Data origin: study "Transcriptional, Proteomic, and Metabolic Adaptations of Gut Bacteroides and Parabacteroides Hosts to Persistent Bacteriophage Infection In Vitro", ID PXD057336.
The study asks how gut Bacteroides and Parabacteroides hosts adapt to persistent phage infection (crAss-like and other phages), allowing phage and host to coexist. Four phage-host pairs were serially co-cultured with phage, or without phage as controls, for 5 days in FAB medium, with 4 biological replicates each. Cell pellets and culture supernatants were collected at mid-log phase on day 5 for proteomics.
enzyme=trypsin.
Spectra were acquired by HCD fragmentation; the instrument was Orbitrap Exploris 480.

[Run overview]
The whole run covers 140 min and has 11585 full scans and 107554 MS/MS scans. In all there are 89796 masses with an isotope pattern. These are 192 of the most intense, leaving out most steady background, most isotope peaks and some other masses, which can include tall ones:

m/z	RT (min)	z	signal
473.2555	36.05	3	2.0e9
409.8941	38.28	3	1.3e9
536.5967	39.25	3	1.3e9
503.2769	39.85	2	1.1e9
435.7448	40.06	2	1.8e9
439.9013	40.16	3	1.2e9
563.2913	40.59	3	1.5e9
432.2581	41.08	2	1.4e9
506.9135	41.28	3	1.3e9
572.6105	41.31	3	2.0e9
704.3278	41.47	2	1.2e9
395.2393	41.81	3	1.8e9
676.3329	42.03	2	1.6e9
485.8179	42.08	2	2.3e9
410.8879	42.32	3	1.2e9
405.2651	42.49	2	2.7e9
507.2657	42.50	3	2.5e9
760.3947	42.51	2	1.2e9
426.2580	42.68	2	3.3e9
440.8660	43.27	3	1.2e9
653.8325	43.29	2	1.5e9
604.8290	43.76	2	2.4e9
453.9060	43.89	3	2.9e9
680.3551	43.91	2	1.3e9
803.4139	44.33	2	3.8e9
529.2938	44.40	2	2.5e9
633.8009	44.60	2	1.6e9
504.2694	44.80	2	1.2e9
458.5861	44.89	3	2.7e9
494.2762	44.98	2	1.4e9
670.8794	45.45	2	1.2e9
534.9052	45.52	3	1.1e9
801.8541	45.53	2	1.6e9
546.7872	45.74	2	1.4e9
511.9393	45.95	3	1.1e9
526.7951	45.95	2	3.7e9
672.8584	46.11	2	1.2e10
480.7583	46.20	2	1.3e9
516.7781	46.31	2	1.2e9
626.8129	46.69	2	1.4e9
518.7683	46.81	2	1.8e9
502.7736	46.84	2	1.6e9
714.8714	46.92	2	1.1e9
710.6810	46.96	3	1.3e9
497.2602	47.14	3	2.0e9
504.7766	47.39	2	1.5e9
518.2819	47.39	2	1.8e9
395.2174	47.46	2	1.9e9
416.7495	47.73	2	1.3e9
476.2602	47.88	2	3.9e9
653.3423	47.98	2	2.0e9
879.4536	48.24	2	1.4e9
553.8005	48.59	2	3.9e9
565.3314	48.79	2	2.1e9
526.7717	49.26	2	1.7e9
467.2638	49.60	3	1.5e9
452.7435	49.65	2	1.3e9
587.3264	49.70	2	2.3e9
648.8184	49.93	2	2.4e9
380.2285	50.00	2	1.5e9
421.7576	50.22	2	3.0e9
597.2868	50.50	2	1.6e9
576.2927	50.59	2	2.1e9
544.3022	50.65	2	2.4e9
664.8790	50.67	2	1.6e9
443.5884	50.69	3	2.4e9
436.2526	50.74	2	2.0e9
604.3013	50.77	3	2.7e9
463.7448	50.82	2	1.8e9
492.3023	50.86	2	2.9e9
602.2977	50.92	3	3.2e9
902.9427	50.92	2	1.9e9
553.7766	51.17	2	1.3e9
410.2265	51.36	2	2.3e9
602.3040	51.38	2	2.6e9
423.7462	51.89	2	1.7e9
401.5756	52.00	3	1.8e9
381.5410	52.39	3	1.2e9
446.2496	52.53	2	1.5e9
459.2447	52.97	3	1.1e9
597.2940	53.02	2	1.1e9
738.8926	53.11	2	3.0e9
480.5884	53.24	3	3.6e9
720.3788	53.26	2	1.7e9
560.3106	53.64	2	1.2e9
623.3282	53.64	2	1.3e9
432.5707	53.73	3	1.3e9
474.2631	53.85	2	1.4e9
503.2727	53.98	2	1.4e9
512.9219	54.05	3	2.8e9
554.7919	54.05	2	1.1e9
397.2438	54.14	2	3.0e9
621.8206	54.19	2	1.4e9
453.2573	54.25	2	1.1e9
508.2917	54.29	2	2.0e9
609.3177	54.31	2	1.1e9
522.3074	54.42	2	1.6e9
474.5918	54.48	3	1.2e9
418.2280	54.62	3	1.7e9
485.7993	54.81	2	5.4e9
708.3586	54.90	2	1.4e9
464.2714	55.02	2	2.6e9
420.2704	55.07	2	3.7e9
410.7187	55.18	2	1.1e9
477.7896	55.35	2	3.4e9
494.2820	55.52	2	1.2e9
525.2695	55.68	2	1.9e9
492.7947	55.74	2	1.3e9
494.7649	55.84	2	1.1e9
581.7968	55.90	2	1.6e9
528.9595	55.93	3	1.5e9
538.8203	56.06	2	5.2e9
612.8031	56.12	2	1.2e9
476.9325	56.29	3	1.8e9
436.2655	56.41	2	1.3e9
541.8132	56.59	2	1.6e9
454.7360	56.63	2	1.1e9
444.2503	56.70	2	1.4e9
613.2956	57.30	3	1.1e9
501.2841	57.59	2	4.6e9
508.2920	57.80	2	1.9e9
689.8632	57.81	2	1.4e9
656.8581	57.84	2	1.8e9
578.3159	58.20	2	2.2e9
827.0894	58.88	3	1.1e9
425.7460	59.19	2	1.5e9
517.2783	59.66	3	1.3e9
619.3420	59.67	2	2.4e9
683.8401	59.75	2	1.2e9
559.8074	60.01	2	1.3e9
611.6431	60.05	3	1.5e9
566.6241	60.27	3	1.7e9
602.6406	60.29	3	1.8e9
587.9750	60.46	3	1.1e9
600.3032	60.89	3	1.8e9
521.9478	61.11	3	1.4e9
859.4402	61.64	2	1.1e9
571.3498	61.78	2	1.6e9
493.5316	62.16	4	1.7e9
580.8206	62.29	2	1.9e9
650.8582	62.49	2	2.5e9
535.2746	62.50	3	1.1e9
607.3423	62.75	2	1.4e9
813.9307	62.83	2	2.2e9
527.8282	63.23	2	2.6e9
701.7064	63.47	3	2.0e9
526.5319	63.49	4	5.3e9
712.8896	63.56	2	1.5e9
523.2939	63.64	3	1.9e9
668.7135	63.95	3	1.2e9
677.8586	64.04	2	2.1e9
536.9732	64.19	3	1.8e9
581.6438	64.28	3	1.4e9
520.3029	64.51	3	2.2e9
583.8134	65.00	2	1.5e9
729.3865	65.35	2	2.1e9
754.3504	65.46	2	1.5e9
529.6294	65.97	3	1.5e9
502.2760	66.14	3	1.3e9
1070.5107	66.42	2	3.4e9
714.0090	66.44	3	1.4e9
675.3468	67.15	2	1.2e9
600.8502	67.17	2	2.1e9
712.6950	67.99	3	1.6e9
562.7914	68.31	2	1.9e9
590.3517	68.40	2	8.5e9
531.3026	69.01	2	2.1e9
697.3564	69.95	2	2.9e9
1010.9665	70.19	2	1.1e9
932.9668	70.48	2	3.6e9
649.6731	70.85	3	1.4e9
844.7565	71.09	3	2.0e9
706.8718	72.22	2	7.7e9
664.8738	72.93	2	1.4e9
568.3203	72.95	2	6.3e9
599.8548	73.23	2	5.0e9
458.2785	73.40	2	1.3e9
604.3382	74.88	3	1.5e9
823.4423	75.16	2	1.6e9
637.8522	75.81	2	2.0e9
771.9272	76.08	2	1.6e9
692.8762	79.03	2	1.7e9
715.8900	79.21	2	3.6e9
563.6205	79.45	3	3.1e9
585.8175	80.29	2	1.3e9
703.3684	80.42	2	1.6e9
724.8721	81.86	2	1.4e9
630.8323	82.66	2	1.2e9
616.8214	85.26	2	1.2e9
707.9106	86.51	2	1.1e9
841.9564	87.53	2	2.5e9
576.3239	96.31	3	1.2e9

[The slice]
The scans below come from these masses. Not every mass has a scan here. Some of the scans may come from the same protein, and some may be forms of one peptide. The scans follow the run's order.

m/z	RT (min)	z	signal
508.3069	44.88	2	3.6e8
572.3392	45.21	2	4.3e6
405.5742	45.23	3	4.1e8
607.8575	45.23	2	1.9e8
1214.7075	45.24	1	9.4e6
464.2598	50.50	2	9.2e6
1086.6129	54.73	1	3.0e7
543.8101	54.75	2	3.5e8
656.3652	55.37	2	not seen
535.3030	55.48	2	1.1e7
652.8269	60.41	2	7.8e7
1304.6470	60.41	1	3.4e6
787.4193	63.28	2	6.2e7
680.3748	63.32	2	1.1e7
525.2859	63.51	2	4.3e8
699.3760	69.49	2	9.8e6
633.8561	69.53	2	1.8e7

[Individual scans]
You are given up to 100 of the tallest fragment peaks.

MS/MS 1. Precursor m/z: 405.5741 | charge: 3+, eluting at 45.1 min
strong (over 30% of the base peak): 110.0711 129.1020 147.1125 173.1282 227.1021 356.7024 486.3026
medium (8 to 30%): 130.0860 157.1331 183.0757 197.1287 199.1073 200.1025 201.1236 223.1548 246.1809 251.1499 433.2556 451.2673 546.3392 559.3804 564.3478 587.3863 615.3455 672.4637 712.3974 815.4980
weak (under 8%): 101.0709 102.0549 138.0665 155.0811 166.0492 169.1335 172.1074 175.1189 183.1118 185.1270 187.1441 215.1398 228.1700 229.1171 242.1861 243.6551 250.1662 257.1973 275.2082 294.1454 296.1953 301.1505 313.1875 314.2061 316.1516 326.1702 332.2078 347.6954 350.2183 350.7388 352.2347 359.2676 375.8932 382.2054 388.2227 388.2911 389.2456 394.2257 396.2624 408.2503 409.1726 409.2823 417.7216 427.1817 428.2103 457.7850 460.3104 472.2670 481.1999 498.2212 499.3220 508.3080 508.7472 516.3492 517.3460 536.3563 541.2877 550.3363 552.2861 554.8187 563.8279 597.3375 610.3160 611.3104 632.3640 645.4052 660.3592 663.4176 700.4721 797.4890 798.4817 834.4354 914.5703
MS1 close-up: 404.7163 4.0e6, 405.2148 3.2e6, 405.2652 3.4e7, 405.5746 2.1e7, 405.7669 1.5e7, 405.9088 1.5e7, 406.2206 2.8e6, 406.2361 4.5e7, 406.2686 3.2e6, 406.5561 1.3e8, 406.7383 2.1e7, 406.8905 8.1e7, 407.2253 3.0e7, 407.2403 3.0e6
Candidate peptides:
1) AQTVDLAQIKK (prob. 0.99)
Ion assignments:
  101.0709 immonium Q
  129.1020 y1-H2O
  130.0860 y1-NH3
  147.1125 y1
  172.1074 a2
  183.0757 b2-NH3
  200.1025 b2
  250.1662 y4-NH3 2+
  257.1973 y2-H2O
  275.2082 y2
  301.1505 b3
  313.1875 int. LAQ
  316.1516 int. TVD
  350.7388 y6 2+
  382.2054 b4-H2O
  388.2911 y3
  408.2503 y7 2+
  428.2103 int. DLAQ
  457.7850 y8 2+
  498.2212 b5-NH3
  499.3220 y4-NH3
  508.3080 y9 2+
  516.3492 y4
  563.8279 y10-NH3 2+
  587.3863 y5
  610.3160 b6-H2O
  700.4721 y6
  797.4890 y7-H2O
  815.4980 y7
  914.5703 y8
Another precursor seems to contribute: HLVTIVK (2+), giving y2 246.1809, b2 251.1499, b3 350.2183, y3 359.2676, b4 451.2673, y4 460.3104, y5 559.3804, b5 564.3478, b6 663.4176, y6 672.4637

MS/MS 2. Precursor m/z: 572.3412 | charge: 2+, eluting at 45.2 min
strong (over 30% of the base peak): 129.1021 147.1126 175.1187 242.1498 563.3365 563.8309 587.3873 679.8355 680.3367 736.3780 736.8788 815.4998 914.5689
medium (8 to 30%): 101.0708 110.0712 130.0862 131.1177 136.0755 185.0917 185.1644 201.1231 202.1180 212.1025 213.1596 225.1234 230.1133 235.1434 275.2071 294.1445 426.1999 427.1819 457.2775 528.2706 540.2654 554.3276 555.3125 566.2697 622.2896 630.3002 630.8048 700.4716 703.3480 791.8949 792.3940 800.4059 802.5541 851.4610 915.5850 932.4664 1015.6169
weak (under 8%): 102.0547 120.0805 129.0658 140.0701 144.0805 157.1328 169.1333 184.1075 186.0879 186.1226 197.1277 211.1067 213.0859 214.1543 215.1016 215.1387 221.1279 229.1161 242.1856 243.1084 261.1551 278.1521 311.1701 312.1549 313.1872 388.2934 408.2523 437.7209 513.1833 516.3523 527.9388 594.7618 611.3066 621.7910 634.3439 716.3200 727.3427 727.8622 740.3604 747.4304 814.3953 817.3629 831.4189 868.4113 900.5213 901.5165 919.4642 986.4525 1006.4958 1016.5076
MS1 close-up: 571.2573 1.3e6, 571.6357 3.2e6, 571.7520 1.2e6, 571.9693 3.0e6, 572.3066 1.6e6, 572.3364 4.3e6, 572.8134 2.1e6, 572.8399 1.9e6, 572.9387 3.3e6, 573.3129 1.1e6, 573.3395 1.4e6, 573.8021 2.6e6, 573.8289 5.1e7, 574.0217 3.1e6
Against scan 1, this peptide measures about 71.03 Da lighter. The two peak together, so the shorter may have broken off the longer in the ion source. Shared peaks include scan 1's y2, y3, y4, y5, y6, y7, y7 2+ and y8. Moved by the same mass: that scan's b3 to 230.1133 (b2 here).
Candidate peptides:
1) QTVDLAQIKK (prob. 0.99)
Ion assignments:
  101.0708 a1
  129.1021 y1-H2O
  130.0862 y1-NH3
  147.1126 y1
  202.1180 a2
  212.1025 b2-H2O
  213.0859 b2-NH3
  230.1133 b2
  275.2071 y2
  311.1701 b3-H2O
  312.1549 b3-NH3
  313.1872 int. LAQ
  388.2934 y3
  408.2523 y7 2+
  426.1999 b4-H2O
  427.1819 b4-NH3
  516.3523 y4
  540.2654 b5-NH3
  563.3365 prec-H2O 2+
  563.8309 prec-NH3 2+
  587.3873 y5
  611.3066 b6-NH3
  700.4716 y6
  815.4998 y7
  851.4610 b8-H2O
  914.5689 y8
  1015.6169 y9

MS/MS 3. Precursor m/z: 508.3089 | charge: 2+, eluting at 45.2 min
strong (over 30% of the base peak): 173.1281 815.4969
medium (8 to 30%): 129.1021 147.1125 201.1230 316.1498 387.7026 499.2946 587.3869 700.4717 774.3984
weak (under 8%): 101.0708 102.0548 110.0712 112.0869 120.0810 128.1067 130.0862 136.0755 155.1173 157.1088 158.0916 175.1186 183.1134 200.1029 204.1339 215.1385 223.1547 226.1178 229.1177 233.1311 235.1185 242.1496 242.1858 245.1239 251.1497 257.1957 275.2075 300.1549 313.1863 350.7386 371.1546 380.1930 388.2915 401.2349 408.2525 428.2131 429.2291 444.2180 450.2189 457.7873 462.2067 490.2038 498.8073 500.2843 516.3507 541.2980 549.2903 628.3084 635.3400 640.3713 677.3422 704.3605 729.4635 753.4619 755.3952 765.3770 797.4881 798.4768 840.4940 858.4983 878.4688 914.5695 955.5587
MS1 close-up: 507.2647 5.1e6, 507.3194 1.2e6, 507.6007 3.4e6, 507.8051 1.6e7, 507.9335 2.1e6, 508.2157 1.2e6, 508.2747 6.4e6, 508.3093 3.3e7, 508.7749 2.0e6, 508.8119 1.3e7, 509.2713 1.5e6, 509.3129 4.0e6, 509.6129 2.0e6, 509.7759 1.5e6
Relative to scan 2, the neutral mass is about 128.06 Da lighter. Shared peaks include that scan's y2, y3, y4, y5, y6, y7, y7 2+ and y8.
Candidate peptides:
1) TVDLAQIKK (prob. 0.99)
Ion assignments:
  101.0708 immonium Q
  129.1021 y1-H2O
  130.0862 y1-NH3
  147.1125 y1
  173.1281 a2
  183.1134 b2-H2O
  200.1029 int. AQ
  201.1230 b2
  229.1177 int. DL
  242.1496 int. QI
  242.1858 int. IK
  257.1957 y2-H2O
  275.2075 y2
  300.1549 int. DLA
  313.1863 int. LAQ
  316.1498 b3
  350.7386 y6 2+
  388.2915 y3
  408.2525 y7 2+
  428.2131 int. DLAQ
  429.2291 b4
  457.7873 y8 2+
  516.3507 y4
  587.3869 y5
  700.4717 y6
  797.4881 y7-H2O
  798.4768 y7-NH3
  815.4969 y7
  914.5695 y8

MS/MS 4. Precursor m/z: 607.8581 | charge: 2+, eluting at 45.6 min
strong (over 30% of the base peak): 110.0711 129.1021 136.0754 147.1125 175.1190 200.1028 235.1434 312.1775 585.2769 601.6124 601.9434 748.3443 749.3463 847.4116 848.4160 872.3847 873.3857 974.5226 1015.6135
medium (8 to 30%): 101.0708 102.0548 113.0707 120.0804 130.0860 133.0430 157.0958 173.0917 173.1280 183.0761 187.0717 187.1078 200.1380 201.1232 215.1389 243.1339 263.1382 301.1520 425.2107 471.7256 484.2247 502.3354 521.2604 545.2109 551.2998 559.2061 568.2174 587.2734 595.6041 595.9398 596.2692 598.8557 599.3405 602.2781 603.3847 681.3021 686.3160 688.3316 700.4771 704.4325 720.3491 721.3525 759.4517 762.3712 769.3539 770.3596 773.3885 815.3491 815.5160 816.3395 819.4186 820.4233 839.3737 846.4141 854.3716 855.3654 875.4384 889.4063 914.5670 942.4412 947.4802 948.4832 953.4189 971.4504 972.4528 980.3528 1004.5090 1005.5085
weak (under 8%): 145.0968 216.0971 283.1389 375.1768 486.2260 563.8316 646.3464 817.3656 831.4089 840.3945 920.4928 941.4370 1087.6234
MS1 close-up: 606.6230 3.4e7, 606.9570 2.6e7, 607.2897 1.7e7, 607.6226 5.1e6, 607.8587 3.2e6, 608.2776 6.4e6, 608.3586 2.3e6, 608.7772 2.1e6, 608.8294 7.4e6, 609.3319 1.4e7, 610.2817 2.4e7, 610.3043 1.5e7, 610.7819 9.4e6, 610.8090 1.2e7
Same neutral mass as scan 1, in a different charge state. The peaks in common include scan 1's b2, b3, y1, y6 and y8.
Candidate peptides:
1) AQTVDLAQIKK (prob. 0.90)
Ion assignments:
  101.0708 immonium Q
  129.1021 y1-H2O
  130.0860 y1-NH3
  147.1125 y1
  183.0761 b2-NH3
  200.1028 b2
  283.1389 b3-H2O
  301.1520 b3
  563.8316 y10-NH3 2+
  598.8557 prec-H2O 2+
  599.3405 prec-NH3 2+
  700.4771 y6
  914.5670 y8
  1015.6135 y9
Another precursor seems to contribute: ERAPMYVVGETTGDHR (3+), giving y1 175.1190, y2 312.1775, y4 484.2247, b5 585.2769, b6 748.3443, b7 847.4116, y8 872.3847, y9 971.4504

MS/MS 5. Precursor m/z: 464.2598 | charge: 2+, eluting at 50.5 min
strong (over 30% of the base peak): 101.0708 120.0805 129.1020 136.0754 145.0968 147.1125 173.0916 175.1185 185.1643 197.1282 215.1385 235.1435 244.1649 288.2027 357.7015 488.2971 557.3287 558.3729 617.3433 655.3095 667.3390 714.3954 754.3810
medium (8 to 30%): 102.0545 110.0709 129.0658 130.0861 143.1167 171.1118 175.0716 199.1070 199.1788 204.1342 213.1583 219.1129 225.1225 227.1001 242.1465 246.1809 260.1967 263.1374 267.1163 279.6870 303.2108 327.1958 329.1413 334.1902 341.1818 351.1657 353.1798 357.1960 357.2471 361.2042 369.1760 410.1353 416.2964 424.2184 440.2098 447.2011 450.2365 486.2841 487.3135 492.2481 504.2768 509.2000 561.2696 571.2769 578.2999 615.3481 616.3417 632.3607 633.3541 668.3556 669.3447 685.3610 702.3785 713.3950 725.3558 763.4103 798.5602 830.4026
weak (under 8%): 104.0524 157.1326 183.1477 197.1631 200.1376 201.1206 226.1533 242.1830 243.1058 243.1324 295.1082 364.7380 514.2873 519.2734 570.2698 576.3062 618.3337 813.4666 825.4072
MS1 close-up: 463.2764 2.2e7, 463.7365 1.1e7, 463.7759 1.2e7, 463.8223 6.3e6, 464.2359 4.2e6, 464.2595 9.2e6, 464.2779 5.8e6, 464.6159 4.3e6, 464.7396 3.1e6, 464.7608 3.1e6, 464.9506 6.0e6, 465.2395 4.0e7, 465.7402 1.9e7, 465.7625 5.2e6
Candidate peptides:
1) EIQAELPK (prob. 0.99)
Ion assignments:
  101.0708 immonium Q
  102.0545 a1
  129.1020 y1-H2O
  130.0861 y1-NH3
  147.1125 y1
  215.1385 a2
  225.1225 b2-H2O
  226.1533 y2-H2O
  243.1324 b2
  244.1649 y2
  334.1902 y6-H2O 2+
  353.1798 b3-H2O
  357.2471 y3
  424.2184 b4-H2O
  486.2841 y4
  557.3287 y5
  571.2769 b5
  667.3390 b6-NH3
  668.3556 y6-NH3
  763.4103 b7-H2O
Another precursor seems to contribute: TAVYMDVK (2+), giving b2 173.0916, y2 246.1809, y3 361.2042, y4 492.2481, y5 655.3095, y6 754.3810

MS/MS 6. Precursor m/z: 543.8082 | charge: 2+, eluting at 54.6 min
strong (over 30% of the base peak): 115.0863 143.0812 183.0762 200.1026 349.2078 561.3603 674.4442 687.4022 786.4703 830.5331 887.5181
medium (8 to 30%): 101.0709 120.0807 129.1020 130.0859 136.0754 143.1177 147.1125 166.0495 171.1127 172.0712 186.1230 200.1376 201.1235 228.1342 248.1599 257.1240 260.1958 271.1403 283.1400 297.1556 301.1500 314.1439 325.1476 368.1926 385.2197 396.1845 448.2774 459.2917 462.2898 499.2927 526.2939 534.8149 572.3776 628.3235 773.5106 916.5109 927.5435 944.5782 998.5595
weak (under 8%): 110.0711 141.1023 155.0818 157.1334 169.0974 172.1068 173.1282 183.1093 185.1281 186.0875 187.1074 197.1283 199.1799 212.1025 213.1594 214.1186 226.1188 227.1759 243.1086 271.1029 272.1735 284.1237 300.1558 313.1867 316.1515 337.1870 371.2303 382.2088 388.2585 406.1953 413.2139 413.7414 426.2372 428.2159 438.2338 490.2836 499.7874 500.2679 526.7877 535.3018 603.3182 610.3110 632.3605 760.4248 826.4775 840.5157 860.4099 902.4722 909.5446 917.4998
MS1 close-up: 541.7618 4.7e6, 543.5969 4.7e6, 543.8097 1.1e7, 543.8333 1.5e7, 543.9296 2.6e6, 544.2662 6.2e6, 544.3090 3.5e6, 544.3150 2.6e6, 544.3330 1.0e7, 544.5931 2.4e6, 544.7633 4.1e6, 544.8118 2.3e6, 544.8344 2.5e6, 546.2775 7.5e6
Relative to scan 1, this peptide measures about 128.10 Da lighter. Recurring here: that scan's b2, b3 and y1. Moved by the same mass: that scan's y3 to 260.1958 (y2 here), y4 to 388.2585 (y3 here), y5 to 459.2917 (y4 here), y6 to 572.3776 (y5 here), y7 to 687.4022 (y6 here).
Candidate peptides:
1) AQTVDLAQIK (prob. 0.99)
Ion assignments:
  101.0709 immonium Q
  129.1020 y1-H2O
  130.0859 y1-NH3
  147.1125 y1
  172.1068 a2
  183.0762 b2-NH3
  200.1026 b2
  260.1958 y2
  283.1400 b3-H2O
  284.1237 b3-NH3
  300.1558 int. DLA
  301.1500 b3
  313.1867 int. LAQ
  316.1515 int. TVD
  371.2303 y3-NH3
  382.2088 b4-H2O
  388.2585 y3
  428.2159 int. DLAQ
  459.2917 y4
  535.3018 prec-NH3 2+
  572.3776 y5
  628.3235 b6
  687.4022 y6
  786.4703 y7
  887.5181 y8

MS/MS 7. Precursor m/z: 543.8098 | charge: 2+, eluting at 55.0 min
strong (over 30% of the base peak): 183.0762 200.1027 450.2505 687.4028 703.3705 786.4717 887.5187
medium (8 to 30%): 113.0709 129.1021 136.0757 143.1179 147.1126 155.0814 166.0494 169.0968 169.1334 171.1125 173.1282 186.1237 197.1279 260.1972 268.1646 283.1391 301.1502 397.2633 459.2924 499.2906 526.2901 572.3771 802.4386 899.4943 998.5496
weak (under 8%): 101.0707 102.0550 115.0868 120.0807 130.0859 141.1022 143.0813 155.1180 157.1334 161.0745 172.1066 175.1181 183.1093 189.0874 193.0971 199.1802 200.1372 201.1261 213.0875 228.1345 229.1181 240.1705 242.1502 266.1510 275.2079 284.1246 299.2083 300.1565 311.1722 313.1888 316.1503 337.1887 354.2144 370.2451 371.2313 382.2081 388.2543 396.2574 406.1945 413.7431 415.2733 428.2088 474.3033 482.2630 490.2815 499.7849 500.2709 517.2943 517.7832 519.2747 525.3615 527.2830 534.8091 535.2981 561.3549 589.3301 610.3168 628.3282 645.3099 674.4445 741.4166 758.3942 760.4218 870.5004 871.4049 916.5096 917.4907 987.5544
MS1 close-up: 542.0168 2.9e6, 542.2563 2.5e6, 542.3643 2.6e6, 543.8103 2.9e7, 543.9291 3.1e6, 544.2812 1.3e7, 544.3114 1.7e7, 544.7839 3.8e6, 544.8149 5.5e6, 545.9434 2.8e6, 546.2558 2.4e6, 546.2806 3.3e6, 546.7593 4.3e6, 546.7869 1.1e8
The same precursor as scan 6 and at about the same time. The peaks in common include scan 6's y1, y2, y3, y4, y5, y6, y7 and y8.
Candidate peptides:
1) AQTVDLAQIK (prob. 0.99)
Ion assignments:
  101.0707 immonium Q
  129.1021 y1-H2O
  130.0859 y1-NH3
  147.1126 y1
  172.1066 a2
  183.0762 b2-NH3
  200.1027 b2
  229.1181 int. DL
  242.1502 int. QI
  260.1972 y2
  283.1391 b3-H2O
  284.1246 b3-NH3
  300.1565 int. DLA
  301.1502 b3
  313.1888 int. LAQ
  316.1503 int. TVD
  370.2451 y3-H2O
  371.2313 y3-NH3
  382.2081 b4-H2O
  388.2543 y3
  459.2924 y4
  499.2906 y9-H2O 2+
  534.8091 prec-H2O 2+
  535.2981 prec-NH3 2+
  572.3771 y5
  610.3168 b6-H2O
  628.3282 b6
  687.4028 y6
  786.4717 y7
  870.5004 y8-NH3
  887.5187 y8
  998.5496 y9-NH3
Another precursor seems to contribute: GMPVNDVISR (2+), giving y1 175.1181, y4 474.3033, y5 589.3301, y6 703.3705, y7 802.4386, y8 899.4943

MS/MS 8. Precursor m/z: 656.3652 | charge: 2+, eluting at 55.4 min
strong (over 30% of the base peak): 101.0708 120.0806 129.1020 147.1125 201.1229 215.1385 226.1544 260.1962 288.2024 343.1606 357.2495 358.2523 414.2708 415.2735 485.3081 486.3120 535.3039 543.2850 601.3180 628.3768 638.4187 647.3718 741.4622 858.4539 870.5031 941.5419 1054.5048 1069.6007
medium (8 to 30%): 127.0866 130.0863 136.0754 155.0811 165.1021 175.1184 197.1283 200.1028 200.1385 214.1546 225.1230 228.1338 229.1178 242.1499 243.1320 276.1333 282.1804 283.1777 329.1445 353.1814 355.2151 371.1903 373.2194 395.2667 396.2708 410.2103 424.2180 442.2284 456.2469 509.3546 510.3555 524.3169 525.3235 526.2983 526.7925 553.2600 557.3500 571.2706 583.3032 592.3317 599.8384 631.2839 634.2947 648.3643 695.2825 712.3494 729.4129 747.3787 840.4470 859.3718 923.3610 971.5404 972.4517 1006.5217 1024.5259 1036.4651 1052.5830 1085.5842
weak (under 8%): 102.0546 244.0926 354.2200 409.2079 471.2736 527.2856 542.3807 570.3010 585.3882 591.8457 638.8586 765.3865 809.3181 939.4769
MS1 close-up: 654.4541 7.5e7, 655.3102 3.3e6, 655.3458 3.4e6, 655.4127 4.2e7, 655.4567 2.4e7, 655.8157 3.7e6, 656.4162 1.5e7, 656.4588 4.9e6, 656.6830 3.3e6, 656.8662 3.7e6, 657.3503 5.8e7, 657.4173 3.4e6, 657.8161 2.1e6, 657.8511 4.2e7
Relative to scan 5, this peptide measures about 384.21 Da heavier. The peaks in common include scan 5's b2 and b5. Shifted by that mass: scan 5's y2 to 628.3768 (y5 here), y3 to 741.4622 (y6 here), y4 to 870.5031 (y7 here), y5 to 941.5419 (y8 here).
Candidate peptides:
1) EIQAELPKDLR (prob. 0.99)
Ion assignments:
  101.0708 immonium Q
  102.0546 a1
  175.1184 y1
  215.1385 a2
  225.1230 b2-H2O
  243.1320 b2
  288.2024 y2
  329.1445 int. QAE
  353.1814 b3-H2O
  371.1903 b3
  424.2180 b4-H2O
  442.2284 b4
  471.2736 y8 2+
  526.2983 y9-H2O 2+
  526.7925 y9-NH3 2+
  535.3039 y9 2+
  553.2600 b5-H2O
  571.2706 b5
  591.8457 y10 2+
  628.3768 y5
  741.4622 y6
  870.5031 y7
  941.5419 y8
  1006.5217 b9-H2O
  1024.5259 b9
  1052.5830 y9-NH3
  1069.6007 y9
Another precursor seems to contribute: DLNIEKPEDLK (2+), giving y1 147.1125, b2 229.1178, y2 260.1962, b3 343.1606, b4 456.2469, y5 601.3180, y6 729.4129, y7 858.4539, b8 939.4769, y8 971.5404, b9 1054.5048, y9 1085.5842

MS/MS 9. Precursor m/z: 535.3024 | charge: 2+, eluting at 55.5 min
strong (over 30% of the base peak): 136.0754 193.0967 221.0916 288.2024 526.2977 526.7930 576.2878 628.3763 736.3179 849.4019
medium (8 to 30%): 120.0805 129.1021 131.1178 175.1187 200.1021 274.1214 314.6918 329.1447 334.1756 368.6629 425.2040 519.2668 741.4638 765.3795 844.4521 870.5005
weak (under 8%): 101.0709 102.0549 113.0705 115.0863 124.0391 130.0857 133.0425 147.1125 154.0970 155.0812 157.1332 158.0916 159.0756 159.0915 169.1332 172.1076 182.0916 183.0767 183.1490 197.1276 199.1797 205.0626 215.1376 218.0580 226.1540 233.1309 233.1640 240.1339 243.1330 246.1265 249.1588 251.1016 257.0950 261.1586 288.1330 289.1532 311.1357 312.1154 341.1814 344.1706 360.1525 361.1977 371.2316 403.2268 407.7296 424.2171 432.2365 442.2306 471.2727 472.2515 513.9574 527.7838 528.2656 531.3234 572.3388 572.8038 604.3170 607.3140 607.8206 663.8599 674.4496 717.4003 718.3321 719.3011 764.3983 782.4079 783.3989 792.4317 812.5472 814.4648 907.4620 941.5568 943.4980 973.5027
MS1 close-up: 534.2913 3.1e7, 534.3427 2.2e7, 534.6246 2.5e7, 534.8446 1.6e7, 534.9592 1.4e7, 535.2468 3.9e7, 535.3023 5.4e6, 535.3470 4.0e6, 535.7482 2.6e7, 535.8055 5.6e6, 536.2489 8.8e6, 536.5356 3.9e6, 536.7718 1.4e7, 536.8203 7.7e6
Against scan 8, this peptide measures about 242.13 Da lighter. Shared peaks include scan 8's y1, y2, y5, y6, y7 and y8 2+. Moved by the same mass: that scan's b4 to 200.1021 (b2 here), b5 to 329.1447 (b3 here), b9 to 782.4079 (b7 here).
Candidate peptides:
1) QAELPKDLR (prob. 0.99)
Ion assignments:
  101.0709 a1
  102.0549 immonium E
  158.0916 y1-NH3
  172.1076 a2
  175.1187 y1
  182.0916 b2-H2O
  183.0767 b2-NH3
  200.1021 b2
  288.2024 y2
  311.1357 b3-H2O
  312.1154 b3-NH3
  314.6918 y5 2+
  329.1447 b3
  341.1814 int. PKD
  371.2316 y6 2+
  403.2268 y3
  424.2171 b4-H2O
  425.2040 b4-NH3
  442.2306 b4
  471.2727 y8 2+
  526.2977 prec-H2O 2+
  526.7930 prec-NH3 2+
  531.3234 y4
  628.3763 y5
  741.4638 y6
  764.3983 b7-H2O
  765.3795 b7-NH3
  782.4079 b7
  870.5005 y7

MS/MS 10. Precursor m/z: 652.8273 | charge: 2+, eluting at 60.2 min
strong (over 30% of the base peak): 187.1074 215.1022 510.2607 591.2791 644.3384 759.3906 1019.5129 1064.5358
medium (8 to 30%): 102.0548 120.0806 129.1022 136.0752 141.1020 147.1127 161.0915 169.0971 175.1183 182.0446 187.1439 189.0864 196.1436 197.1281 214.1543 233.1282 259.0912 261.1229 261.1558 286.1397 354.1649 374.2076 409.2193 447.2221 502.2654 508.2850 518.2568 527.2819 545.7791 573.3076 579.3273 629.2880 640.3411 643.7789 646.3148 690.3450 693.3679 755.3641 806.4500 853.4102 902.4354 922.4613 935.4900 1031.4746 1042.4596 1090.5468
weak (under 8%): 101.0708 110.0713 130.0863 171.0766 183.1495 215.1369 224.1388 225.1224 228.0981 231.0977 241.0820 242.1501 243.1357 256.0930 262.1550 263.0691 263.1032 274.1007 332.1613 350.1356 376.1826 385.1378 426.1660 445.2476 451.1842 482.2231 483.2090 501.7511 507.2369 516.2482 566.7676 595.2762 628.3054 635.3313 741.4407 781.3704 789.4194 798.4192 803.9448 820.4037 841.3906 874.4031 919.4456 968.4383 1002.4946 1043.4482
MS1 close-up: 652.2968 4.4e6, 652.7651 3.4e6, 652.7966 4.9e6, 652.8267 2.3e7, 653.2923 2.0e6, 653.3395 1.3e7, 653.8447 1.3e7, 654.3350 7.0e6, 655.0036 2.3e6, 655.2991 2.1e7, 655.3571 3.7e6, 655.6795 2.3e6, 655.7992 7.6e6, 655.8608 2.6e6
Candidate peptides:
1) DVAPYLQAADNK (prob. 0.99)
Ion assignments:
  101.0708 immonium Q
  129.1022 y1-H2O
  130.0863 y1-NH3
  136.0752 immonium Y
  141.1020 int. AP-CO
  147.1127 y1
  169.0971 int. AP
  187.1074 a2
  214.1543 int. LQ-CO
  215.1022 b2
  233.1282 int. PY-CO
  242.1501 int. LQ
  261.1229 int. PY
  261.1558 y2
  286.1397 b3
  332.1613 int. APY
  374.2076 int. PYL
  376.1826 y3
  445.2476 int. APYL
  447.2221 y4
  501.7511 y9-NH3 2+
  502.2654 int. PYLQ
  510.2607 y9 2+
  518.2568 y5
  545.7791 y10 2+
  628.3054 y6-H2O
  629.2880 y6-NH3
  644.3384 int. PYLQAA
  646.3148 y6
  922.4613 y8
  1002.4946 y9-NH3
  1019.5129 y9
  1090.5468 y10
Another precursor seems to contribute: TSFDYVPEM(+15.99)AK (2+), giving b2 189.0864, b4 451.1842, y5 591.2791, y6 690.3450, y7 853.4102, y8 968.4383

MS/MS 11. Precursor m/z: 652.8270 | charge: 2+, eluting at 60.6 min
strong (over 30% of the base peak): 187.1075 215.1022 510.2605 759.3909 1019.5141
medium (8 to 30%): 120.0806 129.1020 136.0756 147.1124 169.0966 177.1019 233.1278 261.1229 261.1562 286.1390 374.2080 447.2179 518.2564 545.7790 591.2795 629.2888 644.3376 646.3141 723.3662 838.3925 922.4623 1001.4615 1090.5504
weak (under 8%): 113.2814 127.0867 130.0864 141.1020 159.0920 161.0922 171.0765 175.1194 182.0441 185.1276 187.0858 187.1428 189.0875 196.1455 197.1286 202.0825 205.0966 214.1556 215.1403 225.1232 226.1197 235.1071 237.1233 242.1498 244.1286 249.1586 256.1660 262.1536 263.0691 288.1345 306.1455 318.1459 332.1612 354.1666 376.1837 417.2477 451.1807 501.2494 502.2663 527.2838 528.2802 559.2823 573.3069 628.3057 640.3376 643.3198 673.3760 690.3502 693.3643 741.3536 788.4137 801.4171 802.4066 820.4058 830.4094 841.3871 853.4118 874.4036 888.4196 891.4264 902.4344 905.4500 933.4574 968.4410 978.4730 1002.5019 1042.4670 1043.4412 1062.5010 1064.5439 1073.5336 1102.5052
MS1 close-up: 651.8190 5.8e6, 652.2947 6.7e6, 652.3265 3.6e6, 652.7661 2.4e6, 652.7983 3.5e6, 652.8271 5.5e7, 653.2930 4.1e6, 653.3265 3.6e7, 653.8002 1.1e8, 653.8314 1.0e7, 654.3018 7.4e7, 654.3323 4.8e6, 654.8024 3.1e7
The same precursor as scan 10 and at about the same time. Shared peaks include that scan's y4, y5, y6, y8, y9, y9 2+, y10 and y10 2+.
Candidate peptides:
1) DVAPYLQAADNK (prob. 0.99)
Ion assignments:
  129.1020 y1-H2O
  130.0864 y1-NH3
  136.0756 immonium Y
  141.1020 int. AP-CO
  147.1124 y1
  169.0966 int. AP
  187.1075 a2
  214.1556 int. LQ-CO
  215.1022 b2
  233.1278 int. PY-CO
  242.1498 int. LQ
  244.1286 y2-NH3
  261.1229 int. PY
  261.1562 y2
  286.1390 b3
  332.1612 int. APY
  374.2080 int. PYL
  376.1837 y3
  447.2179 y4
  502.2663 int. PYLQ
  510.2605 y9 2+
  518.2564 y5
  545.7790 y10 2+
  628.3057 y6-H2O
  629.2888 y6-NH3
  644.3376 int. PYLQAA
  646.3141 y6
  759.3909 y7
  922.4623 y8
  1019.5141 y9
  1073.5336 y10-NH3
  1090.5504 y10
Another precursor seems to contribute: TSFDYVPEM(+15.99)AK (2+), giving b2 189.0875, b4 451.1807, y5 591.2795, y6 690.3502, y7 853.4118, y8 968.4410

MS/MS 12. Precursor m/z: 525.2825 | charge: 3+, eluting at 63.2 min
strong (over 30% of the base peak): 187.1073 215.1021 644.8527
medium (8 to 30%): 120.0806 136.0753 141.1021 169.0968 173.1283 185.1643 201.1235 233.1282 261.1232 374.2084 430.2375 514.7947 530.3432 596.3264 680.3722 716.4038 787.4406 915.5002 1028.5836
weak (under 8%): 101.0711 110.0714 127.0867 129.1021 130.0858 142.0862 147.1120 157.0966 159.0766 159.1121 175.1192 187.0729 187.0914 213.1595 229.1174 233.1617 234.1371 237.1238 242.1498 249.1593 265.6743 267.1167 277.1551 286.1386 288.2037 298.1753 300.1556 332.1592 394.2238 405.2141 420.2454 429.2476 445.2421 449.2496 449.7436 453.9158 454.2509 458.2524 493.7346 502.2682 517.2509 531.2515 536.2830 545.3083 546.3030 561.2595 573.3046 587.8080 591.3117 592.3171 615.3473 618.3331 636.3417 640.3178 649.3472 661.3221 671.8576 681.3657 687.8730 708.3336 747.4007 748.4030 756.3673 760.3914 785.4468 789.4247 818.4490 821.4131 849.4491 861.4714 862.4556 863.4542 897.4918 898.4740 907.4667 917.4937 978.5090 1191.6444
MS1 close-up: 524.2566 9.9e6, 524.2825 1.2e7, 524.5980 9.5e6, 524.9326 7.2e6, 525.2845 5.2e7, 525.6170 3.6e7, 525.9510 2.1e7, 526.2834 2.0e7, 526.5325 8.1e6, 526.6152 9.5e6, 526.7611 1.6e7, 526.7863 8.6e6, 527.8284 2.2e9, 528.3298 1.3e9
Against scan 10, this peptide measures about 269.19 Da heavier. Shared peaks include scan 10's b2 and b3. Moved by the same mass: scan 10's y2 to 530.3432 (y4 here), y4 to 716.4038 (y6 here), y5 to 787.4406 (y7 here), y6 to 915.5002 (y8 here), y8 to 1191.6444 (y10 here).
Candidate peptides:
1) DVAPYLQAADNKLR (prob. 0.99)
Ion assignments:
  101.0711 immonium Q
  136.0753 immonium Y
  141.1021 int. AP-CO
  159.0766 int. AD-CO
  169.0968 int. AP
  175.1192 y1
  187.0729 int. AD
  187.1073 a2
  215.1021 b2
  233.1282 int. PY-CO
  242.1498 int. LQ
  249.1593 int. YL-CO
  261.1232 int. PY
  265.6743 y4 2+
  277.1551 int. YL
  286.1386 b3
  288.2037 y2
  332.1592 int. APY
  374.2084 int. PYL
  394.2238 y7 2+
  405.2141 int. YLQ
  430.2375 y11 3+
  445.2421 int. APYL
  449.2496 y8-H2O 2+
  449.7436 y8-NH3 2+
  453.9158 y12 3+
  454.2509 y12 3+ 13C
  458.2524 y8 2+
  502.2682 int. PYLQ
  514.7947 y9 2+
  530.3432 y4
  573.3046 int. PYLQA
  587.8080 y10-NH3 2+
  596.3264 y10 2+
  636.3417 y11-NH3 2+
  644.8527 y11 2+
  671.8576 y12-NH3 2+
  680.3722 y12 2+
  716.4038 y6
  787.4406 y7
  897.4918 y8-H2O
  898.4740 y8-NH3
  915.5002 y8
  1028.5836 y9
  1191.6444 y10

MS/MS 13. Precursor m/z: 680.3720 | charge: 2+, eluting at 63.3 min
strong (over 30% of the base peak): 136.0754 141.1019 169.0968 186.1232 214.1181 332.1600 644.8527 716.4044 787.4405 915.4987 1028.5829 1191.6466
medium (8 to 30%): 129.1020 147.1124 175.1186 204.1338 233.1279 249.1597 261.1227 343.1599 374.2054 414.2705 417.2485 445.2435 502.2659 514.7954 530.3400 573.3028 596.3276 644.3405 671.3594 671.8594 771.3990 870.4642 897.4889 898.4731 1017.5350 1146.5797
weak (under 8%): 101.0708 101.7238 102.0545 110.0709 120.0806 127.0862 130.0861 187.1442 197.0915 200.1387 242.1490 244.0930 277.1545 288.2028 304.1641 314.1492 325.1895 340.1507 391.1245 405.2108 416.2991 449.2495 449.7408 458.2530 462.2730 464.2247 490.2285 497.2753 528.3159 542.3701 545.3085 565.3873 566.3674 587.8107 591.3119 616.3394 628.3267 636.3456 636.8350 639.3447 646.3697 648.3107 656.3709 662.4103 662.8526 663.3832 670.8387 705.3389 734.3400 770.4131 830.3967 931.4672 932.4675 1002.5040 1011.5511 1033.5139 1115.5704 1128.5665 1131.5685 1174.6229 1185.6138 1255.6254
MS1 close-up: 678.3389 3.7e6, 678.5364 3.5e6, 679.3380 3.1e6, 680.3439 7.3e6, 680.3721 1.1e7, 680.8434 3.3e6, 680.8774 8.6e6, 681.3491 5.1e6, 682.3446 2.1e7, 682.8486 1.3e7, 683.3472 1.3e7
Against scan 12, the neutral mass is about 214.10 Da lighter. The peaks in common include scan 12's y7, y8, y8 2+, y9, y9 2+, y10, y10 2+ and y11 2+.
Candidate peptides:
1) APYLQAADNKLR (prob. 0.99)
Ion assignments:
  101.0708 immonium Q
  136.0754 immonium Y
  141.1019 a2
  169.0968 b2
  175.1186 y1
  233.1279 int. PY-CO
  242.1490 int. LQ
  249.1597 int. YL-CO
  261.1227 int. PY
  277.1545 int. YL
  288.2028 y2
  304.1641 a3
  314.1492 b3-H2O
  332.1600 b3
  374.2054 int. PYL
  405.2108 int. YLQ
  416.2991 y3
  417.2485 a4
  445.2435 b4
  449.2495 y8-H2O 2+
  449.7408 y8-NH3 2+
  458.2530 y8 2+
  502.2659 int. PYLQ
  514.7954 y9 2+
  530.3400 y4
  545.3085 a5
  573.3028 b5
  587.8107 y10-NH3 2+
  596.3276 y10 2+
  636.3456 y11-NH3 2+
  644.3405 b6
  644.8527 y11 2+
  671.3594 prec-H2O 2+
  671.8594 prec-NH3 2+
  716.4044 y6
  770.4131 y7-NH3
  787.4405 y7
  830.3967 b8
  897.4889 y8-H2O
  898.4731 y8-NH3
  915.4987 y8
  1011.5511 y9-NH3
  1028.5829 y9
  1174.6229 y10-NH3
  1185.6138 b11
  1191.6466 y10

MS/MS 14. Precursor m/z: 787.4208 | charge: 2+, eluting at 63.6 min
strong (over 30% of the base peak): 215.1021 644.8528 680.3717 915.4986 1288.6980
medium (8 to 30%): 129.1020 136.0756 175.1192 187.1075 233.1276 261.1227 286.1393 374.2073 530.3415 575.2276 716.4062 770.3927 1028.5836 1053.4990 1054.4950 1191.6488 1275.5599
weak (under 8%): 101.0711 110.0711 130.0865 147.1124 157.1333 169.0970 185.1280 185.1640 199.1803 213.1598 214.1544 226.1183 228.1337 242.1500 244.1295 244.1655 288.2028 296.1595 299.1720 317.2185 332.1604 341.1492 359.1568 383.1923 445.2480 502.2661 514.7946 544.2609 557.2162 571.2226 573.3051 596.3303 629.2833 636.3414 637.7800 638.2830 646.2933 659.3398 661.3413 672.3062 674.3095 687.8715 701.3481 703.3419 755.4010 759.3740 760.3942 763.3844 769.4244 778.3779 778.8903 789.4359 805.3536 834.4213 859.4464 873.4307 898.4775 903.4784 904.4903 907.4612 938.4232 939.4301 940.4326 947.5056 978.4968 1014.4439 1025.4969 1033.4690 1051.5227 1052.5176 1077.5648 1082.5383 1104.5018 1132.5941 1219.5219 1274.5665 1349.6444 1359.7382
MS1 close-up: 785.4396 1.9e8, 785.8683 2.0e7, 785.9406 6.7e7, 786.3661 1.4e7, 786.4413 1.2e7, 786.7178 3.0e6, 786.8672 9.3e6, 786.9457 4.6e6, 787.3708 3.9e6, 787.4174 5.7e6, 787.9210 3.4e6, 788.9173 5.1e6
The same neutral mass as scan 12, at another charge and at about the same time. The peaks in common include scan 12's y6, y8, y9, y9 2+, y10, y10 2+, y11 2+ and y12 2+.
Candidate peptides:
1) DVAPYLQAADNKLR (prob. 0.99)
Ion assignments:
  101.0711 immonium Q
  136.0756 immonium Y
  169.0970 int. AP
  175.1192 y1
  187.1075 a2
  214.1544 int. LQ-CO
  215.1021 b2
  233.1276 int. PY-CO
  242.1500 int. LQ
  261.1227 int. PY
  286.1393 b3
  288.2028 y2
  332.1604 int. APY
  374.2073 int. PYL
  383.1923 b4
  502.2661 int. PYLQ
  514.7946 y9 2+
  530.3415 y4
  573.3051 int. PYLQA
  596.3303 y10 2+
  636.3414 y11-NH3 2+
  644.8528 y11 2+
  659.3398 b6
  680.3717 y12 2+
  716.4062 y6
  769.4244 y7-H2O
  898.4775 y8-NH3
  915.4986 y8
  1028.5836 y9
  1191.6488 y10
  1288.6980 y11
  1359.7382 y12

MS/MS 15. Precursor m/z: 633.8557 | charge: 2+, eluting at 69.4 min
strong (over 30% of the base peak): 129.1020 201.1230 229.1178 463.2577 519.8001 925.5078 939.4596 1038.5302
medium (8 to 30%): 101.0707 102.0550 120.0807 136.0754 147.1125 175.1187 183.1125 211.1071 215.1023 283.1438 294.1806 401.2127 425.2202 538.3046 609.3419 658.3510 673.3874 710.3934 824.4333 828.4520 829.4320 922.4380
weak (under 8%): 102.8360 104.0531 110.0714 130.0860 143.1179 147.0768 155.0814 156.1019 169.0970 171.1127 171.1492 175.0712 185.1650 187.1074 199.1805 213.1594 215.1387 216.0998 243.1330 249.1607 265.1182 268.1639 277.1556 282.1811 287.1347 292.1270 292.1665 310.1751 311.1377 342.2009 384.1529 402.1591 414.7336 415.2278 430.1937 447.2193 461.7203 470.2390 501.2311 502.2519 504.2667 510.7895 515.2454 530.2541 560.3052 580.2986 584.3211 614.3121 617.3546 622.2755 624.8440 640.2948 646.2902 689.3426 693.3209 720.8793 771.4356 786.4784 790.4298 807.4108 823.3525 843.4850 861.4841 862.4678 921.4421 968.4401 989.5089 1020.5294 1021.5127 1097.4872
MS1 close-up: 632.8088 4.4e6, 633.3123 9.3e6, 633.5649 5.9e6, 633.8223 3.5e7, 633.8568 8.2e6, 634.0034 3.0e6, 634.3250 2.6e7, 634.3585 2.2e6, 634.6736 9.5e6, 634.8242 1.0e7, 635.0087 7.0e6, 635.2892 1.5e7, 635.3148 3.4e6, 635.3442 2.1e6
Candidate peptides:
1) VELPGIKEPER (prob. 0.99)
Ion assignments:
  102.0550 immonium E
  143.1179 int. GI-CO
  155.0814 int. PG
  171.1127 int. GI
  175.1187 y1
  201.1230 a2
  211.1071 b2-H2O
  215.1387 int. EL-CO
  229.1178 b2
  243.1330 int. EL
  268.1639 int. LPG
  287.1347 y2-NH3
  342.2009 b3
  401.2127 y3
  414.7336 y7 2+
  463.2577 y8 2+
  510.7895 y9-H2O 2+
  519.8001 y9 2+
  530.2541 y4
  584.3211 y10 2+
  624.8440 prec-H2O 2+
  658.3510 y5
  771.4356 y6
  828.4520 y7
  925.5078 y8

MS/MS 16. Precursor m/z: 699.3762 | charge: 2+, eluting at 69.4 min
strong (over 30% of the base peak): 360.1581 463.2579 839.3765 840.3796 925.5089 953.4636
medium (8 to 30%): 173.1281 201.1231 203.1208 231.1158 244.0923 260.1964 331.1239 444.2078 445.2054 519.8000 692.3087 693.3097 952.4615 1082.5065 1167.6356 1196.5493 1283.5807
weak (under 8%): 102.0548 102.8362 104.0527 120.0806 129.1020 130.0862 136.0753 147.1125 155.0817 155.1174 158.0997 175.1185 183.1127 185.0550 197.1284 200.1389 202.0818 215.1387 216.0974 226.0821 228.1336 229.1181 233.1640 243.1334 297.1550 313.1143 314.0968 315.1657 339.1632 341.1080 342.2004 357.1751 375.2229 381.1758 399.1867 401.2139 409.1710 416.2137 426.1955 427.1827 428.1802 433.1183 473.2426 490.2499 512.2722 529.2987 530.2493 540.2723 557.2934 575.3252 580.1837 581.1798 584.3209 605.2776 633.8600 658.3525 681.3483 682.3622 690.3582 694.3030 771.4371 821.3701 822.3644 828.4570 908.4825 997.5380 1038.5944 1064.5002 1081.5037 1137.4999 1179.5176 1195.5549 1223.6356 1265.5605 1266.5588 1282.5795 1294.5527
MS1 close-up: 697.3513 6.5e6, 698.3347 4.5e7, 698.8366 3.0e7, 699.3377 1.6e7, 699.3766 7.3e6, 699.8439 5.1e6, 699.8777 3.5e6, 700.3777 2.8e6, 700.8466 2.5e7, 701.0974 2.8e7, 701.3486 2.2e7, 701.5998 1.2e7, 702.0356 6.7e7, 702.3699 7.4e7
Relative to scan 15, the neutral mass is about 131.04 Da heavier. The peaks in common include scan 15's y3, y5, y6, y7, y8, y8 2+, y9 2+ and y10 2+. Shifted by that mass: that scan's b2 to 360.1581 (b3 here), b3 to 473.2426 (b4 here).
Candidate peptides:
1) MVELPGIKEPER (prob. 0.99)
Ion assignments:
  102.0548 immonium E
  104.0527 immonium M
  155.0817 int. PG
  175.1185 y1
  201.1231 int. VE-CO
  203.1208 a2
  215.1387 int. EL-CO
  229.1181 int. VE
  231.1158 b2
  243.1334 int. EL
  342.2004 int. VEL
  360.1581 b3
  401.2139 y3
  463.2579 y8 2+
  473.2426 b4
  519.8000 y9 2+
  584.3209 y10 2+
  633.8600 y11 2+
  658.3525 y5
  771.4371 y6
  828.4570 y7
  908.4825 y8-NH3
  925.5089 y8
  997.5380 b9
  1038.5944 y9
  1167.6356 y10
  1223.6356 b11

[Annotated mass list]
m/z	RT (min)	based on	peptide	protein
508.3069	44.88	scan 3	TVDLAQIKK	secF
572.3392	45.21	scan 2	QTVDLAQIKK	secF
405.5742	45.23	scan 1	AQTVDLAQIKK	secF
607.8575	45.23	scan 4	AQTVDLAQIKK	secF
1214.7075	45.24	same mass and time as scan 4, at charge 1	AQTVDLAQIKK	secF
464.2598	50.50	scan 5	EIQAELPK	secF
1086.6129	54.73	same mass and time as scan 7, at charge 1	AQTVDLAQIK	secF
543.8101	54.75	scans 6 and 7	AQTVDLAQIK	secF
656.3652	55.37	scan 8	EIQAELPKDLR	secF
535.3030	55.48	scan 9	QAELPKDLR	secF
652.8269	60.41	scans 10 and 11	DVAPYLQAADNK	secF
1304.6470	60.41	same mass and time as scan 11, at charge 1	DVAPYLQAADNK	secF
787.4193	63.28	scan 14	DVAPYLQAADNKLR	secF
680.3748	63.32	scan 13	APYLQAADNKLR	secF
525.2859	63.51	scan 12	DVAPYLQAADNKLR	secF
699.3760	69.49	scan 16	MVELPGIKEPER	secF
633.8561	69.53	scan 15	VELPGIKEPER	secF

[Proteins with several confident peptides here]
- Scans 1, 2, 3, 4, 5, 6, 7, 8, 9, 10, 11, 12, 13, 14, 15 and 16: 12 peptides of Multifunctional fusion protein (secF, A0A3E4L2A3, Bacteroides intestinalis). These scans cover residues 208-219, 240-253, 295-305 and 343-353 of its 999 residues.